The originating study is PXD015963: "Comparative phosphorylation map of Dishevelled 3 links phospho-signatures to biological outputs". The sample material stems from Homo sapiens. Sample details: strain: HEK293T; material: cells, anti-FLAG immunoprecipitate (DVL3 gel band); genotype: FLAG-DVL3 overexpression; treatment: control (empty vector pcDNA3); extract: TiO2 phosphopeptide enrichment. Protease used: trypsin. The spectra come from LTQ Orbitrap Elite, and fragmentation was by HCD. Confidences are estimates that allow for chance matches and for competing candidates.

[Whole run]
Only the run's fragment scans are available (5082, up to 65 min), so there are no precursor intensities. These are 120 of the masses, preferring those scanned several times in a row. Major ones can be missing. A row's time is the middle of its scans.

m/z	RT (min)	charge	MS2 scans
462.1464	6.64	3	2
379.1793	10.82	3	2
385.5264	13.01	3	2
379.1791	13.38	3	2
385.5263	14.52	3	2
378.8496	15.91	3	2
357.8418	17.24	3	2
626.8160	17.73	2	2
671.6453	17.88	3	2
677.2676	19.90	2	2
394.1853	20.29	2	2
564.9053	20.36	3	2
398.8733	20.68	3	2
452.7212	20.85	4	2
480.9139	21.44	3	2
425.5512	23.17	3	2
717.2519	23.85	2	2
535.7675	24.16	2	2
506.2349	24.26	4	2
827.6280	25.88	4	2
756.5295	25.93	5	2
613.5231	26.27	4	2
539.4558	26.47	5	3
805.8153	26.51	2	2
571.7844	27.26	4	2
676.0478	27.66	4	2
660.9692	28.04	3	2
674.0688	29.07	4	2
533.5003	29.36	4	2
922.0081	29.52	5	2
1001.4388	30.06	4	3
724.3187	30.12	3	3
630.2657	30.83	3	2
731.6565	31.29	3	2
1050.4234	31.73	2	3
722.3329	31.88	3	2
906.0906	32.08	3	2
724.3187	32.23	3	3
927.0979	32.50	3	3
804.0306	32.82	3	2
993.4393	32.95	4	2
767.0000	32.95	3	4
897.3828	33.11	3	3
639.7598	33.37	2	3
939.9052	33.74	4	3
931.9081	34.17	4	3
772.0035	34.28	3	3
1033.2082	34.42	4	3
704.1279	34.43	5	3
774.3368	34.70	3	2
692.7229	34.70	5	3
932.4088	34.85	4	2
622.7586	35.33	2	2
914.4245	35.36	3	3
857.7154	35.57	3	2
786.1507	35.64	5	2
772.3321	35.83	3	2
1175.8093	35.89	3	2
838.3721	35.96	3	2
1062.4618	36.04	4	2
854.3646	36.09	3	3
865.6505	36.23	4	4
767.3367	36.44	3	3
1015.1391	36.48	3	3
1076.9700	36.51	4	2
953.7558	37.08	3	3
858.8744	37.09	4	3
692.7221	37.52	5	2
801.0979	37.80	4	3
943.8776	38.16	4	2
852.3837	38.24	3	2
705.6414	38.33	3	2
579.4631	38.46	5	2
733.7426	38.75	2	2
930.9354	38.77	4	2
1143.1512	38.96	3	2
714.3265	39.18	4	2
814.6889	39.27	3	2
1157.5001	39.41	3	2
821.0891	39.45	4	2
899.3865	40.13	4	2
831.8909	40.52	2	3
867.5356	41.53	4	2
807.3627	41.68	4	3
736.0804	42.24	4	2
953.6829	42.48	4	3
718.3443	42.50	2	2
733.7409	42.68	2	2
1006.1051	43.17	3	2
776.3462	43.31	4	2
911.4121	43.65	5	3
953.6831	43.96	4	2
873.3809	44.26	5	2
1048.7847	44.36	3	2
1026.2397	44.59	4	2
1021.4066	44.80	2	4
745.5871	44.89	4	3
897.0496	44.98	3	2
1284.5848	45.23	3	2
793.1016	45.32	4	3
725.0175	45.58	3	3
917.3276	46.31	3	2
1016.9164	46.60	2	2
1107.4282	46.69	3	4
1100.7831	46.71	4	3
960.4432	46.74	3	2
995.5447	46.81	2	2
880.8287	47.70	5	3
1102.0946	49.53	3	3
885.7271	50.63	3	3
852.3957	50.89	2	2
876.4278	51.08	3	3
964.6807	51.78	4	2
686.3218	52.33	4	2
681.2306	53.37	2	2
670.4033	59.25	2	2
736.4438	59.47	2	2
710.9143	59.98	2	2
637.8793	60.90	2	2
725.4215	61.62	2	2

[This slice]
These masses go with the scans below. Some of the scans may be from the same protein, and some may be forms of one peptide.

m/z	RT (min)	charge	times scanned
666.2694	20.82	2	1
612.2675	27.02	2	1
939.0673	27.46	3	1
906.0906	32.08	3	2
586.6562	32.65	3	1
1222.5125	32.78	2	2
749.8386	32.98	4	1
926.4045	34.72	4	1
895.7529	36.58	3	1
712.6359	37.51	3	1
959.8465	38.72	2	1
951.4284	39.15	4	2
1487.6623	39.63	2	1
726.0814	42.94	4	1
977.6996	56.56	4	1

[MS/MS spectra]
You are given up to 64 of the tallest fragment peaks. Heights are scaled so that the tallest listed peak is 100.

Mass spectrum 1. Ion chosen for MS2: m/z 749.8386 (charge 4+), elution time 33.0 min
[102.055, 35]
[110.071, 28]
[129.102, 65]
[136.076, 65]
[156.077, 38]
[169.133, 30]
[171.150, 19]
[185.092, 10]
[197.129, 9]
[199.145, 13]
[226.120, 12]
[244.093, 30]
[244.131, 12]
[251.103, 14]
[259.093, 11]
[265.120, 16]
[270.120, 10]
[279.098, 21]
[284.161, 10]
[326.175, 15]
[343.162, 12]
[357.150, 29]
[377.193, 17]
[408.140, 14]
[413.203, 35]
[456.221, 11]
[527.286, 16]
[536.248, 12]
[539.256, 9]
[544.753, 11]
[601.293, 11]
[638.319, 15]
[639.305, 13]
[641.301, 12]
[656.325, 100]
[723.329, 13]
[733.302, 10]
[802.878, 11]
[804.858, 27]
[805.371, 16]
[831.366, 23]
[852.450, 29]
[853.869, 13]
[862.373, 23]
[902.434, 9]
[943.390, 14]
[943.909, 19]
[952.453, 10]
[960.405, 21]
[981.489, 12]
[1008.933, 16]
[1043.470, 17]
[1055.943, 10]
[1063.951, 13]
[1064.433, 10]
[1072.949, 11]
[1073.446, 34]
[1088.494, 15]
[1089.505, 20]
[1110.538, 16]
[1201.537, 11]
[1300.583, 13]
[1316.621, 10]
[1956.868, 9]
Potential peptides:
1) DKPSVEPVEEYDYEDLKESSNSVSNH (confidence 98%)
Assigned peaks:
mz,ion
102.06,imm E
110.07,imm H
136.08,imm Y
156.08,y1
169.13,internal-PV-CO
185.09,internal-PS
197.13,internal-PV
226.12,b2-H2O
244.13,b2
251.10,internal-YD-CO
259.09,internal-EE
270.12,y2
279.10,internal-YD
284.16,internal-PSV
357.15,y3
377.19,b7++
408.14,internal-EYD
413.20,internal-PSVE
456.22,y4
527.29,b5
536.25,y10-NH3++
544.75,y10++
601.29,y11++
638.32,b6-H2O
639.31,b6-NH3
656.33,b6
723.33,y13++
733.30,internal-PVEEYD
804.86,y14++
831.37,y8
852.45,b8
853.87,y15-NH3++
862.37,y15++
943.39,y9-NH3
943.91,y16++
960.41,y9
981.49,b9
1063.95,y18-H2O++
1064.43,y18-NH3++
1072.95,y18++
1088.49,y10
1110.54,b10
1316.62,y12

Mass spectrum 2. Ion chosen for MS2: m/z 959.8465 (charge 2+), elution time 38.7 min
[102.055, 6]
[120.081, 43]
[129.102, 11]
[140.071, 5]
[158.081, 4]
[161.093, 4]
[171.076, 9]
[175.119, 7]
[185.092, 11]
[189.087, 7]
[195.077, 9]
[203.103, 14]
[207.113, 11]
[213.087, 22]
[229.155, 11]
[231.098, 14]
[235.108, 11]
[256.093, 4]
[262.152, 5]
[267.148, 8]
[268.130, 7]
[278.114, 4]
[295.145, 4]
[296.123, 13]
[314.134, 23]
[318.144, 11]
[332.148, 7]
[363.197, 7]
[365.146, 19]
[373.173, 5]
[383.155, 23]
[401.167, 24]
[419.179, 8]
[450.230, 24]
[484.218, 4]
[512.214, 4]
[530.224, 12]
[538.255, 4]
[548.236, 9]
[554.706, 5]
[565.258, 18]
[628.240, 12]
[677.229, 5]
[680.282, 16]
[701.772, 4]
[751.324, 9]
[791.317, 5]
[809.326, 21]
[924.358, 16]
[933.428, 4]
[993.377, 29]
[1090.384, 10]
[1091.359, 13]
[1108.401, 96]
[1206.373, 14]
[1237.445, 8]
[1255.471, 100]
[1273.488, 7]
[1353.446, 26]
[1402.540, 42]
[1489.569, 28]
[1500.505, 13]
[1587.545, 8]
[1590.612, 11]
Potential peptides:
1) ETTSFFDS(ph)DEDDSTSR (confidence 99%)
Assigned peaks:
mz,ion
102.06,a1
120.08,imm F
161.09,internal-TS-CO
171.08,internal-TS-H2O
175.12,y1
189.09,internal-TS
203.10,a2
207.11,internal-SF-CO
213.09,b2-H2O
231.10,b2
235.11,internal-SF
262.15,y2
267.15,internal-FF-CO
295.15,internal-FF
314.13,b3-H2O
332.15,b3
363.20,y3
401.17,b4-H2O
419.18,b4
450.23,y4
548.24,b5-H2O
554.71,y10-H3PO4++
565.26,y5
628.24,y11-H3PO4++
677.23,y11++
680.28,y6
701.77,y12-H3PO4++
791.32,y7-H2O
809.33,y7
924.36,y8
993.38,y9-H3PO4
1091.36,y9
1108.40,y10-H3PO4
1206.37,y10
1255.47,y11-H3PO4
1353.45,y11
1402.54,y12-H3PO4
1489.57,y13-H3PO4
1500.51,y12
1587.55,y13
1590.61,y14-H3PO4

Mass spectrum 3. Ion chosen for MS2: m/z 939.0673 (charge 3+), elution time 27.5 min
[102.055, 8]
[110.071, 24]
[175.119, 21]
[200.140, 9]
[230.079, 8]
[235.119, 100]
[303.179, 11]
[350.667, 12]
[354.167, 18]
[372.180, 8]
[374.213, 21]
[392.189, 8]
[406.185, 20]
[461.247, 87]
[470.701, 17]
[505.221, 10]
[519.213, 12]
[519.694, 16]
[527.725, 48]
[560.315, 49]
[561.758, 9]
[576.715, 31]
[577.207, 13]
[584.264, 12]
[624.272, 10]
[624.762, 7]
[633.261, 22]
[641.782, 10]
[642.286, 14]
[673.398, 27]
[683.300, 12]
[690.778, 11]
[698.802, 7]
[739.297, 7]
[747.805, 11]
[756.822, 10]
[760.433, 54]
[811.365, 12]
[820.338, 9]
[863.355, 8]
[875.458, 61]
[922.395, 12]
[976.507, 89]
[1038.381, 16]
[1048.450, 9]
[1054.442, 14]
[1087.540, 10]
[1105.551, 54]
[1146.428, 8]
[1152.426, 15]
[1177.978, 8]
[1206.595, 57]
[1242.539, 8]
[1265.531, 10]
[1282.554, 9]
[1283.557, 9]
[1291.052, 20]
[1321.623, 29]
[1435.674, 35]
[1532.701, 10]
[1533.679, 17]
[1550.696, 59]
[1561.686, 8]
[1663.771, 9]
Potential peptides:
1) HPHAGGGS(ph)QENLDNDTETDSLVSAQR (confidence 99%)
Assigned peaks:
mz,ion
102.06,imm E
110.07,imm H
175.12,y1
230.08,internal-DN
235.12,b2
303.18,y2
354.17,b3-H2O
372.18,b3
374.21,y3
406.19,b9-H3PO4++
461.25,y4
470.70,b10-H3PO4++
519.69,b10++
527.73,b11-H3PO4++
560.32,y5
576.72,b11++
584.26,b12-H3PO4++
633.26,b12++
641.78,b13-H3PO4++
642.29,b13-H3PO4++ 13C
673.40,y6
683.30,b8-H3PO4
690.78,b13++
698.80,b14-H3PO4++
747.81,b14++
760.43,y7
811.37,b9-H3PO4
875.46,y8
976.51,y9
1038.38,b10
1054.44,b11-H3PO4
1087.54,y10-H2O
1105.55,y10
1152.43,b11
1177.98,b22++
1206.60,y11
1282.55,b13-H3PO4
1283.56,b13-H3PO4 13C
1291.05,y24++
1321.62,y12
1435.67,y13
1532.70,y14-H2O
1533.68,y14-NH3
1550.70,y14
1663.77,y15

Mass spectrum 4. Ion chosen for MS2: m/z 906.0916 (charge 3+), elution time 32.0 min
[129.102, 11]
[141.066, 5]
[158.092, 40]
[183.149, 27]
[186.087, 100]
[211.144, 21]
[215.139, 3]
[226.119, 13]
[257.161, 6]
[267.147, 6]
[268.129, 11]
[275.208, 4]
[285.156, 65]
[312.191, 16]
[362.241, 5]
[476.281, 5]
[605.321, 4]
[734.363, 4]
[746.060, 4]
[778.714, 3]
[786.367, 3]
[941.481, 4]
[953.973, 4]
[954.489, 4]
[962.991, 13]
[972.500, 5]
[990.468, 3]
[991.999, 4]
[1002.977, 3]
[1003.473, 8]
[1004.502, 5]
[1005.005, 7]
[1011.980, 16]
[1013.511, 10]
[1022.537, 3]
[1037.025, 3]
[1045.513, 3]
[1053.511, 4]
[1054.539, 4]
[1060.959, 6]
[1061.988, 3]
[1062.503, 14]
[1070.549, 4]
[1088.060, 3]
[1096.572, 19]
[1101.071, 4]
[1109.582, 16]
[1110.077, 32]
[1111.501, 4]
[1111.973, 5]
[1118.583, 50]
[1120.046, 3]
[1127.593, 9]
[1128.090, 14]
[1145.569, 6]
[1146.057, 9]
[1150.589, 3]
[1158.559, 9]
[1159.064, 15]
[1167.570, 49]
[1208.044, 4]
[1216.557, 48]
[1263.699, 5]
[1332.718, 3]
Potential peptides:
1) NAVPITPTLNREQLS(ph)TS(ph)EENSKK (confidence 25%)
2) NAVPITPTLNREQLS(ph)T(ph)SEENSKK (confidence 20%)
3) NAVPITPT(ph)LNREQLS(ph)TSEENSKK (confidence 15%)
4) NAVPITPTLNREQLST(ph)S(ph)EENSKK (confidence 10%)
Localization is not certain.
Assigned peaks for the leading candidate:
mz,ion
129.10,y1-H2O
158.09,a2
183.15,internal-PI-CO
186.09,b2
211.14,internal-PI
215.14,internal-IT
257.16,a3
267.15,b3-H2O
268.13,b3-NH3
275.21,y2
285.16,b3
312.19,internal-PIT
362.24,y3
476.28,y4
605.32,y5
734.36,y6
1011.98,y17-H3PO4++
1060.96,y17++
1062.50,y18-H3PO4++
1111.50,y18++
1111.97,b19-H2O++
1167.57,y20-H3PO4++
1208.04,y20-NH3++
1216.56,y20++

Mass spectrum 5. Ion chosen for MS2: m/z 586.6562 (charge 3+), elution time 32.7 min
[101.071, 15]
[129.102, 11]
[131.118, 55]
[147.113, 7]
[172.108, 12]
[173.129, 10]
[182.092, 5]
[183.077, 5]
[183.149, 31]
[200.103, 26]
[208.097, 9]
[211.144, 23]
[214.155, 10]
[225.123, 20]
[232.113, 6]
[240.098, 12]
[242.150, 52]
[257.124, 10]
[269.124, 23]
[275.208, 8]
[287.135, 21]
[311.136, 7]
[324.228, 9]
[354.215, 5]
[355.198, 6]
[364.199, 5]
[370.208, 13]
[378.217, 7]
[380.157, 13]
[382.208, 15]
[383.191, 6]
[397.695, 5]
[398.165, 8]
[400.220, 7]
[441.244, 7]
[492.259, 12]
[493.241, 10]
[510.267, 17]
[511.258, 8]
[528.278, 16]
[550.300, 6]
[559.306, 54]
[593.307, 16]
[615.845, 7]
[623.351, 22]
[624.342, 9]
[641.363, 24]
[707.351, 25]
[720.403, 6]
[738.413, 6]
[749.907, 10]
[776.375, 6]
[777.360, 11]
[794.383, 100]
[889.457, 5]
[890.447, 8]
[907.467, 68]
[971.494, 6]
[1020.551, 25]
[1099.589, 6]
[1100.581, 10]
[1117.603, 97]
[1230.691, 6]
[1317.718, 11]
Potential peptides:
1) LQQASLPLLSNTNCKK (confidence 99%)
Assigned peaks:
mz,ion
101.07,imm Q
129.10,y1-H2O
147.11,y1
172.11,internal-QA-CO
183.15,internal-LP-CO
200.10,internal-QA
211.14,internal-LP
214.16,a2
225.12,b2-NH3
232.11,internal-CK
242.15,b2
257.12,internal-QQ
269.12,internal-QAS-H2O
275.21,y2
287.14,internal-QAS
324.23,internal-LPL
370.21,b3
378.22,y3
397.70,y7++
400.22,internal-QASL
441.24,b4
492.26,y4
510.27,b5-H2O
528.28,b5
550.30,y10-H2O++
559.31,y10++
593.31,y5
615.85,y11++
623.35,b6-H2O
641.36,b6
707.35,y6
720.40,b7-H2O
738.41,b7
749.91,y14-H2O++
776.38,y7-H2O
777.36,y7-NH3
794.38,y7
889.46,y8-H2O
890.45,y8-NH3
907.47,y8
1020.55,y9
1099.59,y10-H2O
1100.58,y10-NH3
1117.60,y10
1230.69,y11
1317.72,y12

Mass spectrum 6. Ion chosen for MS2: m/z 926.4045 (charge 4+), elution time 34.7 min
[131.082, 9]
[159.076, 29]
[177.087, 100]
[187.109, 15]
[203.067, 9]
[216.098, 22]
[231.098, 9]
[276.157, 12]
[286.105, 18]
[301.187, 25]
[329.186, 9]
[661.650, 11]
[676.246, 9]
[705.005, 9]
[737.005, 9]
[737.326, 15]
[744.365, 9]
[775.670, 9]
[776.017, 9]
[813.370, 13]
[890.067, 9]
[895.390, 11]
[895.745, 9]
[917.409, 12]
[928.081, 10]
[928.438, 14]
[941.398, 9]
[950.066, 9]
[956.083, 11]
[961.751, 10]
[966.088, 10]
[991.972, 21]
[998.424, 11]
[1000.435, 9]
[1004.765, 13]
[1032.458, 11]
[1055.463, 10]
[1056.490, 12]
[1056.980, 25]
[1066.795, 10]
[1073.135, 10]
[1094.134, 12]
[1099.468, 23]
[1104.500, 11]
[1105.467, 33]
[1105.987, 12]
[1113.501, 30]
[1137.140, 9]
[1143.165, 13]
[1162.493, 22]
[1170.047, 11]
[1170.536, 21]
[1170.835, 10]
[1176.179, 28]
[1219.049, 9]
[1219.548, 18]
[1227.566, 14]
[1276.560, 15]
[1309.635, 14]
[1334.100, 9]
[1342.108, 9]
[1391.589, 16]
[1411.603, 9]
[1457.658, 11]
Potential peptides:
1) TGGIGDSRPPSFHPHAGGGS(ph)QENLDNDTETDSLVSA (confidence 85%)
Assigned peaks:
mz,ion
131.08,a2
159.08,b2
177.09,y2
187.11,internal-VS
203.07,internal-DS
216.10,b3
231.10,internal-TE
276.16,y3
301.19,a4
329.19,b4
737.33,b22+++
744.37,b8
991.97,b21-H3PO4++
1032.46,b21-NH3++
1056.49,b22-H3PO4++
1105.47,b22++
1113.50,b23-H3PO4++
1143.17,b33+++
1162.49,b23++
1170.05,b24-H3PO4++
1176.18,b34+++
1219.05,b24++
1219.55,b24++ 13C
1227.57,b25-H3PO4++
1276.56,b25++
1309.64,b13
1334.10,y26-H3PO4++
1342.11,b27-H3PO4++

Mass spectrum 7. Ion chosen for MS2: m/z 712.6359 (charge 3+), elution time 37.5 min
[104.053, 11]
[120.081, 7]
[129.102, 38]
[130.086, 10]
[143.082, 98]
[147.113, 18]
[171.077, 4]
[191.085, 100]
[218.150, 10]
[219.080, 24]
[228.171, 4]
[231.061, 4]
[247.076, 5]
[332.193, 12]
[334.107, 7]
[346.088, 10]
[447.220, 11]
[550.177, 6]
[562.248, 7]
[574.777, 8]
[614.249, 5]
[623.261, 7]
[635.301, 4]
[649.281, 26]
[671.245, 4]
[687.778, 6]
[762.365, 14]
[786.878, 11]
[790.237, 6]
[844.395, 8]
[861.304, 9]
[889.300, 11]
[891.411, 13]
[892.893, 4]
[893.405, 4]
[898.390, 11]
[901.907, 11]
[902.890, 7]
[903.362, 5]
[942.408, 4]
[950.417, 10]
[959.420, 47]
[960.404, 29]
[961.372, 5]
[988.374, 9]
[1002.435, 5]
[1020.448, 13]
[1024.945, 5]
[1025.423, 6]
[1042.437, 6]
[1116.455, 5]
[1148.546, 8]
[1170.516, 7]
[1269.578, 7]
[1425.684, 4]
Potential peptides: no peptide assigned

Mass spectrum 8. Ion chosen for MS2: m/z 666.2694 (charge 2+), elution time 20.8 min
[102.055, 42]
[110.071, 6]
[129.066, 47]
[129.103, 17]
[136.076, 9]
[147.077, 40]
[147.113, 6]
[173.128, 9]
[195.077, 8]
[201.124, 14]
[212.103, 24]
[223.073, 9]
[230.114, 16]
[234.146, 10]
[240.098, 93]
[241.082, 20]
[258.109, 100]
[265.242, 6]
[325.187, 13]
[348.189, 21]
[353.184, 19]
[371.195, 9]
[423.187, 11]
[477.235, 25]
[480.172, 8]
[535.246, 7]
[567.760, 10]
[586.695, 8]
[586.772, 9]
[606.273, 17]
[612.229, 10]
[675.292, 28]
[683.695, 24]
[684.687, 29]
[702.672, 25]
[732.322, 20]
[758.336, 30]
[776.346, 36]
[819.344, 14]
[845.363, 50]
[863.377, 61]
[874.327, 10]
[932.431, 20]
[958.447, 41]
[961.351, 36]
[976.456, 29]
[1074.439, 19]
Potential peptides:
1) EQLSTS(ph)EENSK (confidence 85%)
2) EQLST(ph)SEENSK (confidence 15%)
Localization is not certain.
Assigned peaks for the leading candidate:
mz,ion
102.06,a1
129.10,y1-H2O
147.11,y1
173.13,internal-LS-CO
201.12,internal-LS
230.11,a2
234.15,y2
240.10,b2-H2O
241.08,b2-NH3
258.11,b2
348.19,y3
353.18,b3-H2O
371.20,b3
477.24,y4
606.27,y5
675.29,y6-H3PO4
776.35,y7-H3PO4
863.38,y8-H3PO4
874.33,y7
961.35,y8
976.46,y9-H3PO4
1074.44,y9

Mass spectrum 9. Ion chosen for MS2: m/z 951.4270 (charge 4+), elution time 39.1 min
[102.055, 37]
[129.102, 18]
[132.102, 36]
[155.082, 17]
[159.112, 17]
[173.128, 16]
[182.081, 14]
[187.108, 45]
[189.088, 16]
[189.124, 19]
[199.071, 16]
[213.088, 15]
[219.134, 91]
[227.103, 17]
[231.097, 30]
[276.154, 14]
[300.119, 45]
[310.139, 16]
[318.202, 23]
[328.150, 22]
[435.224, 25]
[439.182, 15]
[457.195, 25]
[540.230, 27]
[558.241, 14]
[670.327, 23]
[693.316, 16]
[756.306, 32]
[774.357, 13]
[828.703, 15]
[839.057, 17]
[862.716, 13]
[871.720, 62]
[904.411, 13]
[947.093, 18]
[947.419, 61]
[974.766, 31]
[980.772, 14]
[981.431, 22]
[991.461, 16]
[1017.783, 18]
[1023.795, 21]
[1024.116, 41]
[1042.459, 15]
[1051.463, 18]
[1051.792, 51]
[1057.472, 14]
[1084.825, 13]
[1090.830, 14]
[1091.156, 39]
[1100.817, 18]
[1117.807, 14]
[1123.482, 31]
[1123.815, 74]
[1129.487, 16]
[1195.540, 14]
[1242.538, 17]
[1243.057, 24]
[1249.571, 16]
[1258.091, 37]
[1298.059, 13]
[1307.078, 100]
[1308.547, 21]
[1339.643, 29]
Potential peptides:
1) TSGIGDSRPPSFHPNVS(ph)SSHENLEPETETESVVSL (confidence 40%)
2) TSGIGDSRPPSFHPNVSS(ph)SHENLEPETETESVVSL (confidence 25%)
3) TSGIGDSRPPSFHPNVSSS(ph)HENLEPETETESVVSL (confidence 20%)
Localization is not certain.
Assigned peaks for the leading candidate:
mz,ion
102.06,imm E
132.10,y1
189.09,b2
219.13,y2
310.14,internal-PET-H2O
318.20,y3
328.15,internal-PET
457.20,internal-EPET
558.24,internal-PETET
670.33,b13++
828.70,b23+++
871.72,b24+++
904.41,y33++++
947.09,b26+++
980.77,b27+++
1023.80,b28+++
1057.47,b29+++
1129.49,b31+++
1195.54,b33+++
1242.54,b23++
1258.09,b24-H3PO4++
1298.06,b24-H2O++
1307.08,b24++
1339.64,b13

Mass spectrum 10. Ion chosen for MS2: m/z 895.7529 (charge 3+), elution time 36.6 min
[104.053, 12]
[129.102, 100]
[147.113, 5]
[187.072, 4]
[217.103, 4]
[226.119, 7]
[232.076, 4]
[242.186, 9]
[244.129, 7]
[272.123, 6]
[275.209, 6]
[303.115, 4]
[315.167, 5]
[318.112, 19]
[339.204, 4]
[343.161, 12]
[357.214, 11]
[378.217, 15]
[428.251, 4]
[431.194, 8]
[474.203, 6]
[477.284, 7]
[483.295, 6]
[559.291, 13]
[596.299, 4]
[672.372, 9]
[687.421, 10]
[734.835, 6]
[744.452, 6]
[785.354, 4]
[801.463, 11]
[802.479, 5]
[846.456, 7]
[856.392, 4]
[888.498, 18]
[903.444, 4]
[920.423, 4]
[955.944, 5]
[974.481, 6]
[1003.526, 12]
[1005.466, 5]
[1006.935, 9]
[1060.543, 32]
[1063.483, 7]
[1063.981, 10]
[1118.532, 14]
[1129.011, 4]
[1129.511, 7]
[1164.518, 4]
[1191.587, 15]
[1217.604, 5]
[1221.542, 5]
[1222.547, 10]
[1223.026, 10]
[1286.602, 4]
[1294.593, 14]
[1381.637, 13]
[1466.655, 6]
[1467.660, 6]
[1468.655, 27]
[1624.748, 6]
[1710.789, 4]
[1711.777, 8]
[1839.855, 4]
Potential peptides:
1) IKDAMICAGASGVSSCMGDSGGPLVCKK (confidence 99%)
Assigned peaks:
mz,ion
104.05,imm M
129.10,y1-H2O
147.11,y1
187.07,internal-DA
217.10,internal-IC
232.08,internal-CAG
242.19,b2
244.13,internal-KD
275.21,y2
303.12,internal-CAGA
315.17,internal-KDA
318.11,internal-DAM
339.20,b3-H2O
357.21,b3
378.22,y3
428.25,b4
431.19,internal-DAMI
477.28,y4
559.29,b5
596.30,y12++
672.37,b6
687.42,y6
734.84,y15++
744.45,y7
801.46,y8
856.39,y18++
888.50,y9
903.44,b9
920.42,y20++
955.94,y21++
974.48,b10
1003.53,y10
1060.54,y11
1063.98,y23++
1118.53,b12
1129.51,y24++
1191.59,y12
1217.60,b13
1222.55,y26++
1286.60,y27++
1294.59,y13
1381.64,y14
1468.66,y15
1624.75,y17
1711.78,y18
1839.86,y20

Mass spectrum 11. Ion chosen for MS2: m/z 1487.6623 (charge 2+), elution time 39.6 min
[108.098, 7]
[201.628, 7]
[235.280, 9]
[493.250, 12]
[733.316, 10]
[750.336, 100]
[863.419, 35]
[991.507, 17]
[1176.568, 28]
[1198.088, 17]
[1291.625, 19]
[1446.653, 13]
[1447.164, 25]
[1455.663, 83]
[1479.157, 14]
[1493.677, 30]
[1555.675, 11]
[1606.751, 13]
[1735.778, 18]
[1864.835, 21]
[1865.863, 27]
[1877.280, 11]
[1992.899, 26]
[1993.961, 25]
Potential peptides:
1) SM(ox)DDDFGVVKEEISDDNAKLPC(cam)FNGR (confidence 90%)
Assigned peaks:
mz,ion
493.25,y4
733.32,y6-NH3
750.34,y6
863.42,y7
991.51,y8
1198.09,y21++
1291.63,y11
1455.66,prec-CH4SO++
1479.16,prec-NH3++
1493.68,y13
1606.75,y14
1735.78,y15
1864.84,y16

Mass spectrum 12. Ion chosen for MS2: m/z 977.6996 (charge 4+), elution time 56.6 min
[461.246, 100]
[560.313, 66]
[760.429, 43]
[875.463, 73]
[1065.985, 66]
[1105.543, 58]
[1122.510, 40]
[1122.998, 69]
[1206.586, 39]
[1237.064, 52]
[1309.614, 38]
Potential peptides:
1) TGGIGDSRPPSFHPHAGGGSQENLDNDTETDSLVSAQR via the M+1 peak (confidence 45%)
2) TGGIGDSRPPSFHPHAGGGSQ(deam)ENLDNDTETDSLVSAQR (confidence 5%)
3) TGGIGDSRPPSFHPHAGGGSQEN(deam)LDNDTETDSLVSAQR (confidence 5%)
Assigned peaks for the leading candidate:
mz,ion
461.25,y4
560.31,y5
760.43,y7
875.46,y8
1105.54,y10
1122.51,b23++
1206.59,y11
1309.61,b13

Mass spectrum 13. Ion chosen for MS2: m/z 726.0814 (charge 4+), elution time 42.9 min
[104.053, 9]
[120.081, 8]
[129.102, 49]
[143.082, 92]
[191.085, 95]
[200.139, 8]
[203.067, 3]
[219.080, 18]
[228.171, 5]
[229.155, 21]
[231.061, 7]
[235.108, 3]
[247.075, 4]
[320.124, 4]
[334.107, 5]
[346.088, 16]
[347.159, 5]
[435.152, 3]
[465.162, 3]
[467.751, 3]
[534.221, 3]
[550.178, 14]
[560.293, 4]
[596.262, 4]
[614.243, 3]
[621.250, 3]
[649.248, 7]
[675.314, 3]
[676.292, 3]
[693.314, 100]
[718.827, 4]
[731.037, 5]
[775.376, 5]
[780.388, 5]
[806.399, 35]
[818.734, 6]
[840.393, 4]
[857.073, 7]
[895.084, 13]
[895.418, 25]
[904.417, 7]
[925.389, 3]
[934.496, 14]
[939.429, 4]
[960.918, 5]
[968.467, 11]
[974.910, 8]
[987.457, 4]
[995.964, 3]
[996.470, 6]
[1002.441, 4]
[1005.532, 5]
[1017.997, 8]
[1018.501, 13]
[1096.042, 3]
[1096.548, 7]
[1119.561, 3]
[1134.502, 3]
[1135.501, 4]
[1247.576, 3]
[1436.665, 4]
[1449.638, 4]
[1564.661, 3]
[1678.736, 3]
Potential peptides:
1) SMDDDFGVVKEEISDDNAKLPCFNGR (confidence 99%)
Assigned peaks:
mz,ion
104.05,imm M
120.08,imm F
191.09,a2
200.14,internal-AK
203.07,internal-SD
219.08,b2
228.17,internal-VK
231.06,internal-DD
247.08,internal-MD
320.12,internal-DFG
334.11,b3
346.09,internal-DDD
347.16,y6++
435.15,internal-DDFG
467.75,y8++
560.29,y10++
596.26,y5
675.31,y12++
676.29,y6-NH3
693.31,y6
718.83,y13++
731.04,y20+++
775.38,y14++
806.40,y7
895.08,y24+++
895.42,y16-H2O++
904.42,y16++
934.50,y8
968.47,y17++
1005.53,y9
1018.00,y18++
1018.50,y18++ 13C
1096.04,y20++
1096.55,y20++ 13C
1436.67,y13

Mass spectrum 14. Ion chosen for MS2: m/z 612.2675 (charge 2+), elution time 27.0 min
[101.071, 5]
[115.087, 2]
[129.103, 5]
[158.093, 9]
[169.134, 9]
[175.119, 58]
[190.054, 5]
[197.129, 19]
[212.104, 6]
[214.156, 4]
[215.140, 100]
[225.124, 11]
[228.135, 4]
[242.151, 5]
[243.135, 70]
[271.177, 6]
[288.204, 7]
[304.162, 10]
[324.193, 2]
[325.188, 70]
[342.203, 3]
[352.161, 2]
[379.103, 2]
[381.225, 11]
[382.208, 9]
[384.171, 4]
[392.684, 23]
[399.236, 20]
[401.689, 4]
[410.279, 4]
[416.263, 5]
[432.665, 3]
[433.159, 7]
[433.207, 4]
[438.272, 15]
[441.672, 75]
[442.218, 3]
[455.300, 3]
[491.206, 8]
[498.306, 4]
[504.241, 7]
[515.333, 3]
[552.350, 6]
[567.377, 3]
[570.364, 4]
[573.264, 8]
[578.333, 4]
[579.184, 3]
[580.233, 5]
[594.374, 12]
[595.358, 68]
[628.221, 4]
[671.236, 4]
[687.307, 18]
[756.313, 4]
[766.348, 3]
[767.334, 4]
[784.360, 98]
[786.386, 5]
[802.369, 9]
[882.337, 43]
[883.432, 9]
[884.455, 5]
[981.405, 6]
Potential peptides:
1) EIVPNS(ph)AEER (confidence 99%)
Assigned peaks:
mz,ion
158.09,y1-NH3
169.13,internal-VP-CO
175.12,y1
197.13,internal-VP
212.10,internal-PN
215.14,a2
225.12,b2-H2O
243.14,b2
304.16,y2
324.19,b3-H2O
342.20,b3
379.10,internal-PNS(ph)
392.68,y7-H3PO4++
432.67,y7-H2O++
433.16,y7-NH3++
433.21,y3
441.67,y7++
442.22,y8-H3PO4++
491.21,y8++
504.24,y4
573.26,y5-H3PO4
579.18,internal-PNS(ph)AE
671.24,y5
687.31,y6-H3PO4
784.36,y7-H3PO4
882.34,y7
883.43,y8-H3PO4
981.41,y8

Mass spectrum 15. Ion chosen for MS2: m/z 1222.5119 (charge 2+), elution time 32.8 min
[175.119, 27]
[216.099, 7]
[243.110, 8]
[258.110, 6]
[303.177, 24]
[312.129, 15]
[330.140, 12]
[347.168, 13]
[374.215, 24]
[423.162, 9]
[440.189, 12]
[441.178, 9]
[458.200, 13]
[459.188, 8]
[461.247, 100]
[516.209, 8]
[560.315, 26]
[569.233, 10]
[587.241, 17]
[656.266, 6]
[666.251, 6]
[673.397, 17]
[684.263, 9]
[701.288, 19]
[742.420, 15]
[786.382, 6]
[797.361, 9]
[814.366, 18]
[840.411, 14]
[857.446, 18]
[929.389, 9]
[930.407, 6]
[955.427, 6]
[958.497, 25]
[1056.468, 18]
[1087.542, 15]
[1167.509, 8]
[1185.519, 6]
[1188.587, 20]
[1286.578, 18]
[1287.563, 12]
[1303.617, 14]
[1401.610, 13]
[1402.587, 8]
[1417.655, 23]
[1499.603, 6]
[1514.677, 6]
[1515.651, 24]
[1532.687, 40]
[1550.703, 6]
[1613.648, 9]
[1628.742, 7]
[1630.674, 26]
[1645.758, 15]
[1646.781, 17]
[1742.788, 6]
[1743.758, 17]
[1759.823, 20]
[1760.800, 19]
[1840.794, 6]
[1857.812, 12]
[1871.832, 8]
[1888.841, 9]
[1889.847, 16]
Relative to scan 3, the neutral mass is about 371.17 Da lighter. Shared peaks include that scan's y1, y2, y3, y4, y5 and y6.
Potential peptides:
1) AGGGSQENLDNDTETDS(ph)LVSAQR (confidence 99%)
Assigned peaks:
mz,ion
175.12,y1
216.10,internal-SQ
243.11,b4
258.11,internal-QE
303.18,y2
312.13,b5-H2O
330.14,b5
374.22,y3
440.19,b6-H2O
441.18,b6-NH3
458.20,b6
461.25,y4
560.32,y5
569.23,b7-H2O
587.24,b7
673.40,y6
684.26,b8-NH3
701.29,b8
742.42,y7-H3PO4
814.37,b9
840.41,y7
857.45,y8-H3PO4
929.39,b10
955.43,y8
958.50,y9-H3PO4
1056.47,y9
1087.54,y10-H3PO4
1167.51,y10-H2O
1185.52,y10
1188.59,y11-H3PO4
1286.58,y11
1303.62,y12-H3PO4
1401.61,y12
1417.66,y13-H3PO4
1515.65,y13
1532.69,y14-H3PO4
1613.65,y14-NH3
1630.67,y14
1645.76,y15-H3PO4
1743.76,y15
1759.82,y16-H3PO4
1840.79,y16-NH3
1857.81,y16
1888.84,y17-H3PO4
1889.85,y17-H3PO4 13C

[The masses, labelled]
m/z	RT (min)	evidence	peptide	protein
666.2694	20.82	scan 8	EQLSTS(ph)EENSK (site uncertain)	CSN1S2 of Bos taurus, a contaminant
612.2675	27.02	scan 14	EIVPNS(ph)AEER	CSN1S1 of Bos taurus, a contaminant
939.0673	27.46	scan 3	HPHAGGGS(ph)QENLDNDTETDSLVSAQR	DVL3
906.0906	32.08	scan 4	NAVPITPTLNREQLS(ph)TS(ph)EENSKK (only a guess)	CSN1S2 of Bos taurus, a contaminant, if the peptide is right
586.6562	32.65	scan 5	LQQASLPLLSNTNCKK	Chymotrypsinogen A (P00766) of Bos taurus, a contaminant
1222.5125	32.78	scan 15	AGGGSQENLDNDTETDS(ph)LVSAQR	DVL3
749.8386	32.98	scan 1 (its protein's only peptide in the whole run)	DKPSVEPVEEYDYEDLKESSNSVSNH	HBS1L (rests on one peptide)
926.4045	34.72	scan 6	TGGIGDSRPPSFHPHAGGGS(ph)QENLDNDTETDSLVSA	DVL3
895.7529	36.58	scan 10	IKDAMICAGASGVSSCMGDSGGPLVCKK	Chymotrypsinogen A (P00766) of Bos taurus, a contaminant
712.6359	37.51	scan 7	no label	-
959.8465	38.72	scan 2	ETTSFFDS(ph)DEDDSTSR	DVL3
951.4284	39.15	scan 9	TSGIGDSRPPSFHPNVS(ph)SSHENLEPETETESVVSL (site uncertain)	DVL2
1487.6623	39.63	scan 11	SM(ox)DDDFGVVKEEISDDNAKLPC(cam)FNGR	DVL3
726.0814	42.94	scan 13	SMDDDFGVVKEEISDDNAKLPCFNGR	DVL3
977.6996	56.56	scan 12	TGGIGDSRPPSFHPHAGGGSQENLDNDTETDSLVSAQR via the M+1 peak (only a guess)	DVL3, if the peptide is right

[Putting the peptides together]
- Scans 2, 3, 6, 11, 13 and 15: 5 peptides of Segment polarity protein dishevelled homolog DVL-3 (DVL3, Q92997). These scans cover residues 48-73, 106-143 and 185-200 of its 716 residues. Scan 12 may belong here too.
- Scans 5 and 10: 2 peptides of Chymotrypsinogen A (P00766, Bos taurus), a common contaminant. These scans cover residues 155-170 and 176-203 of its 245 residues.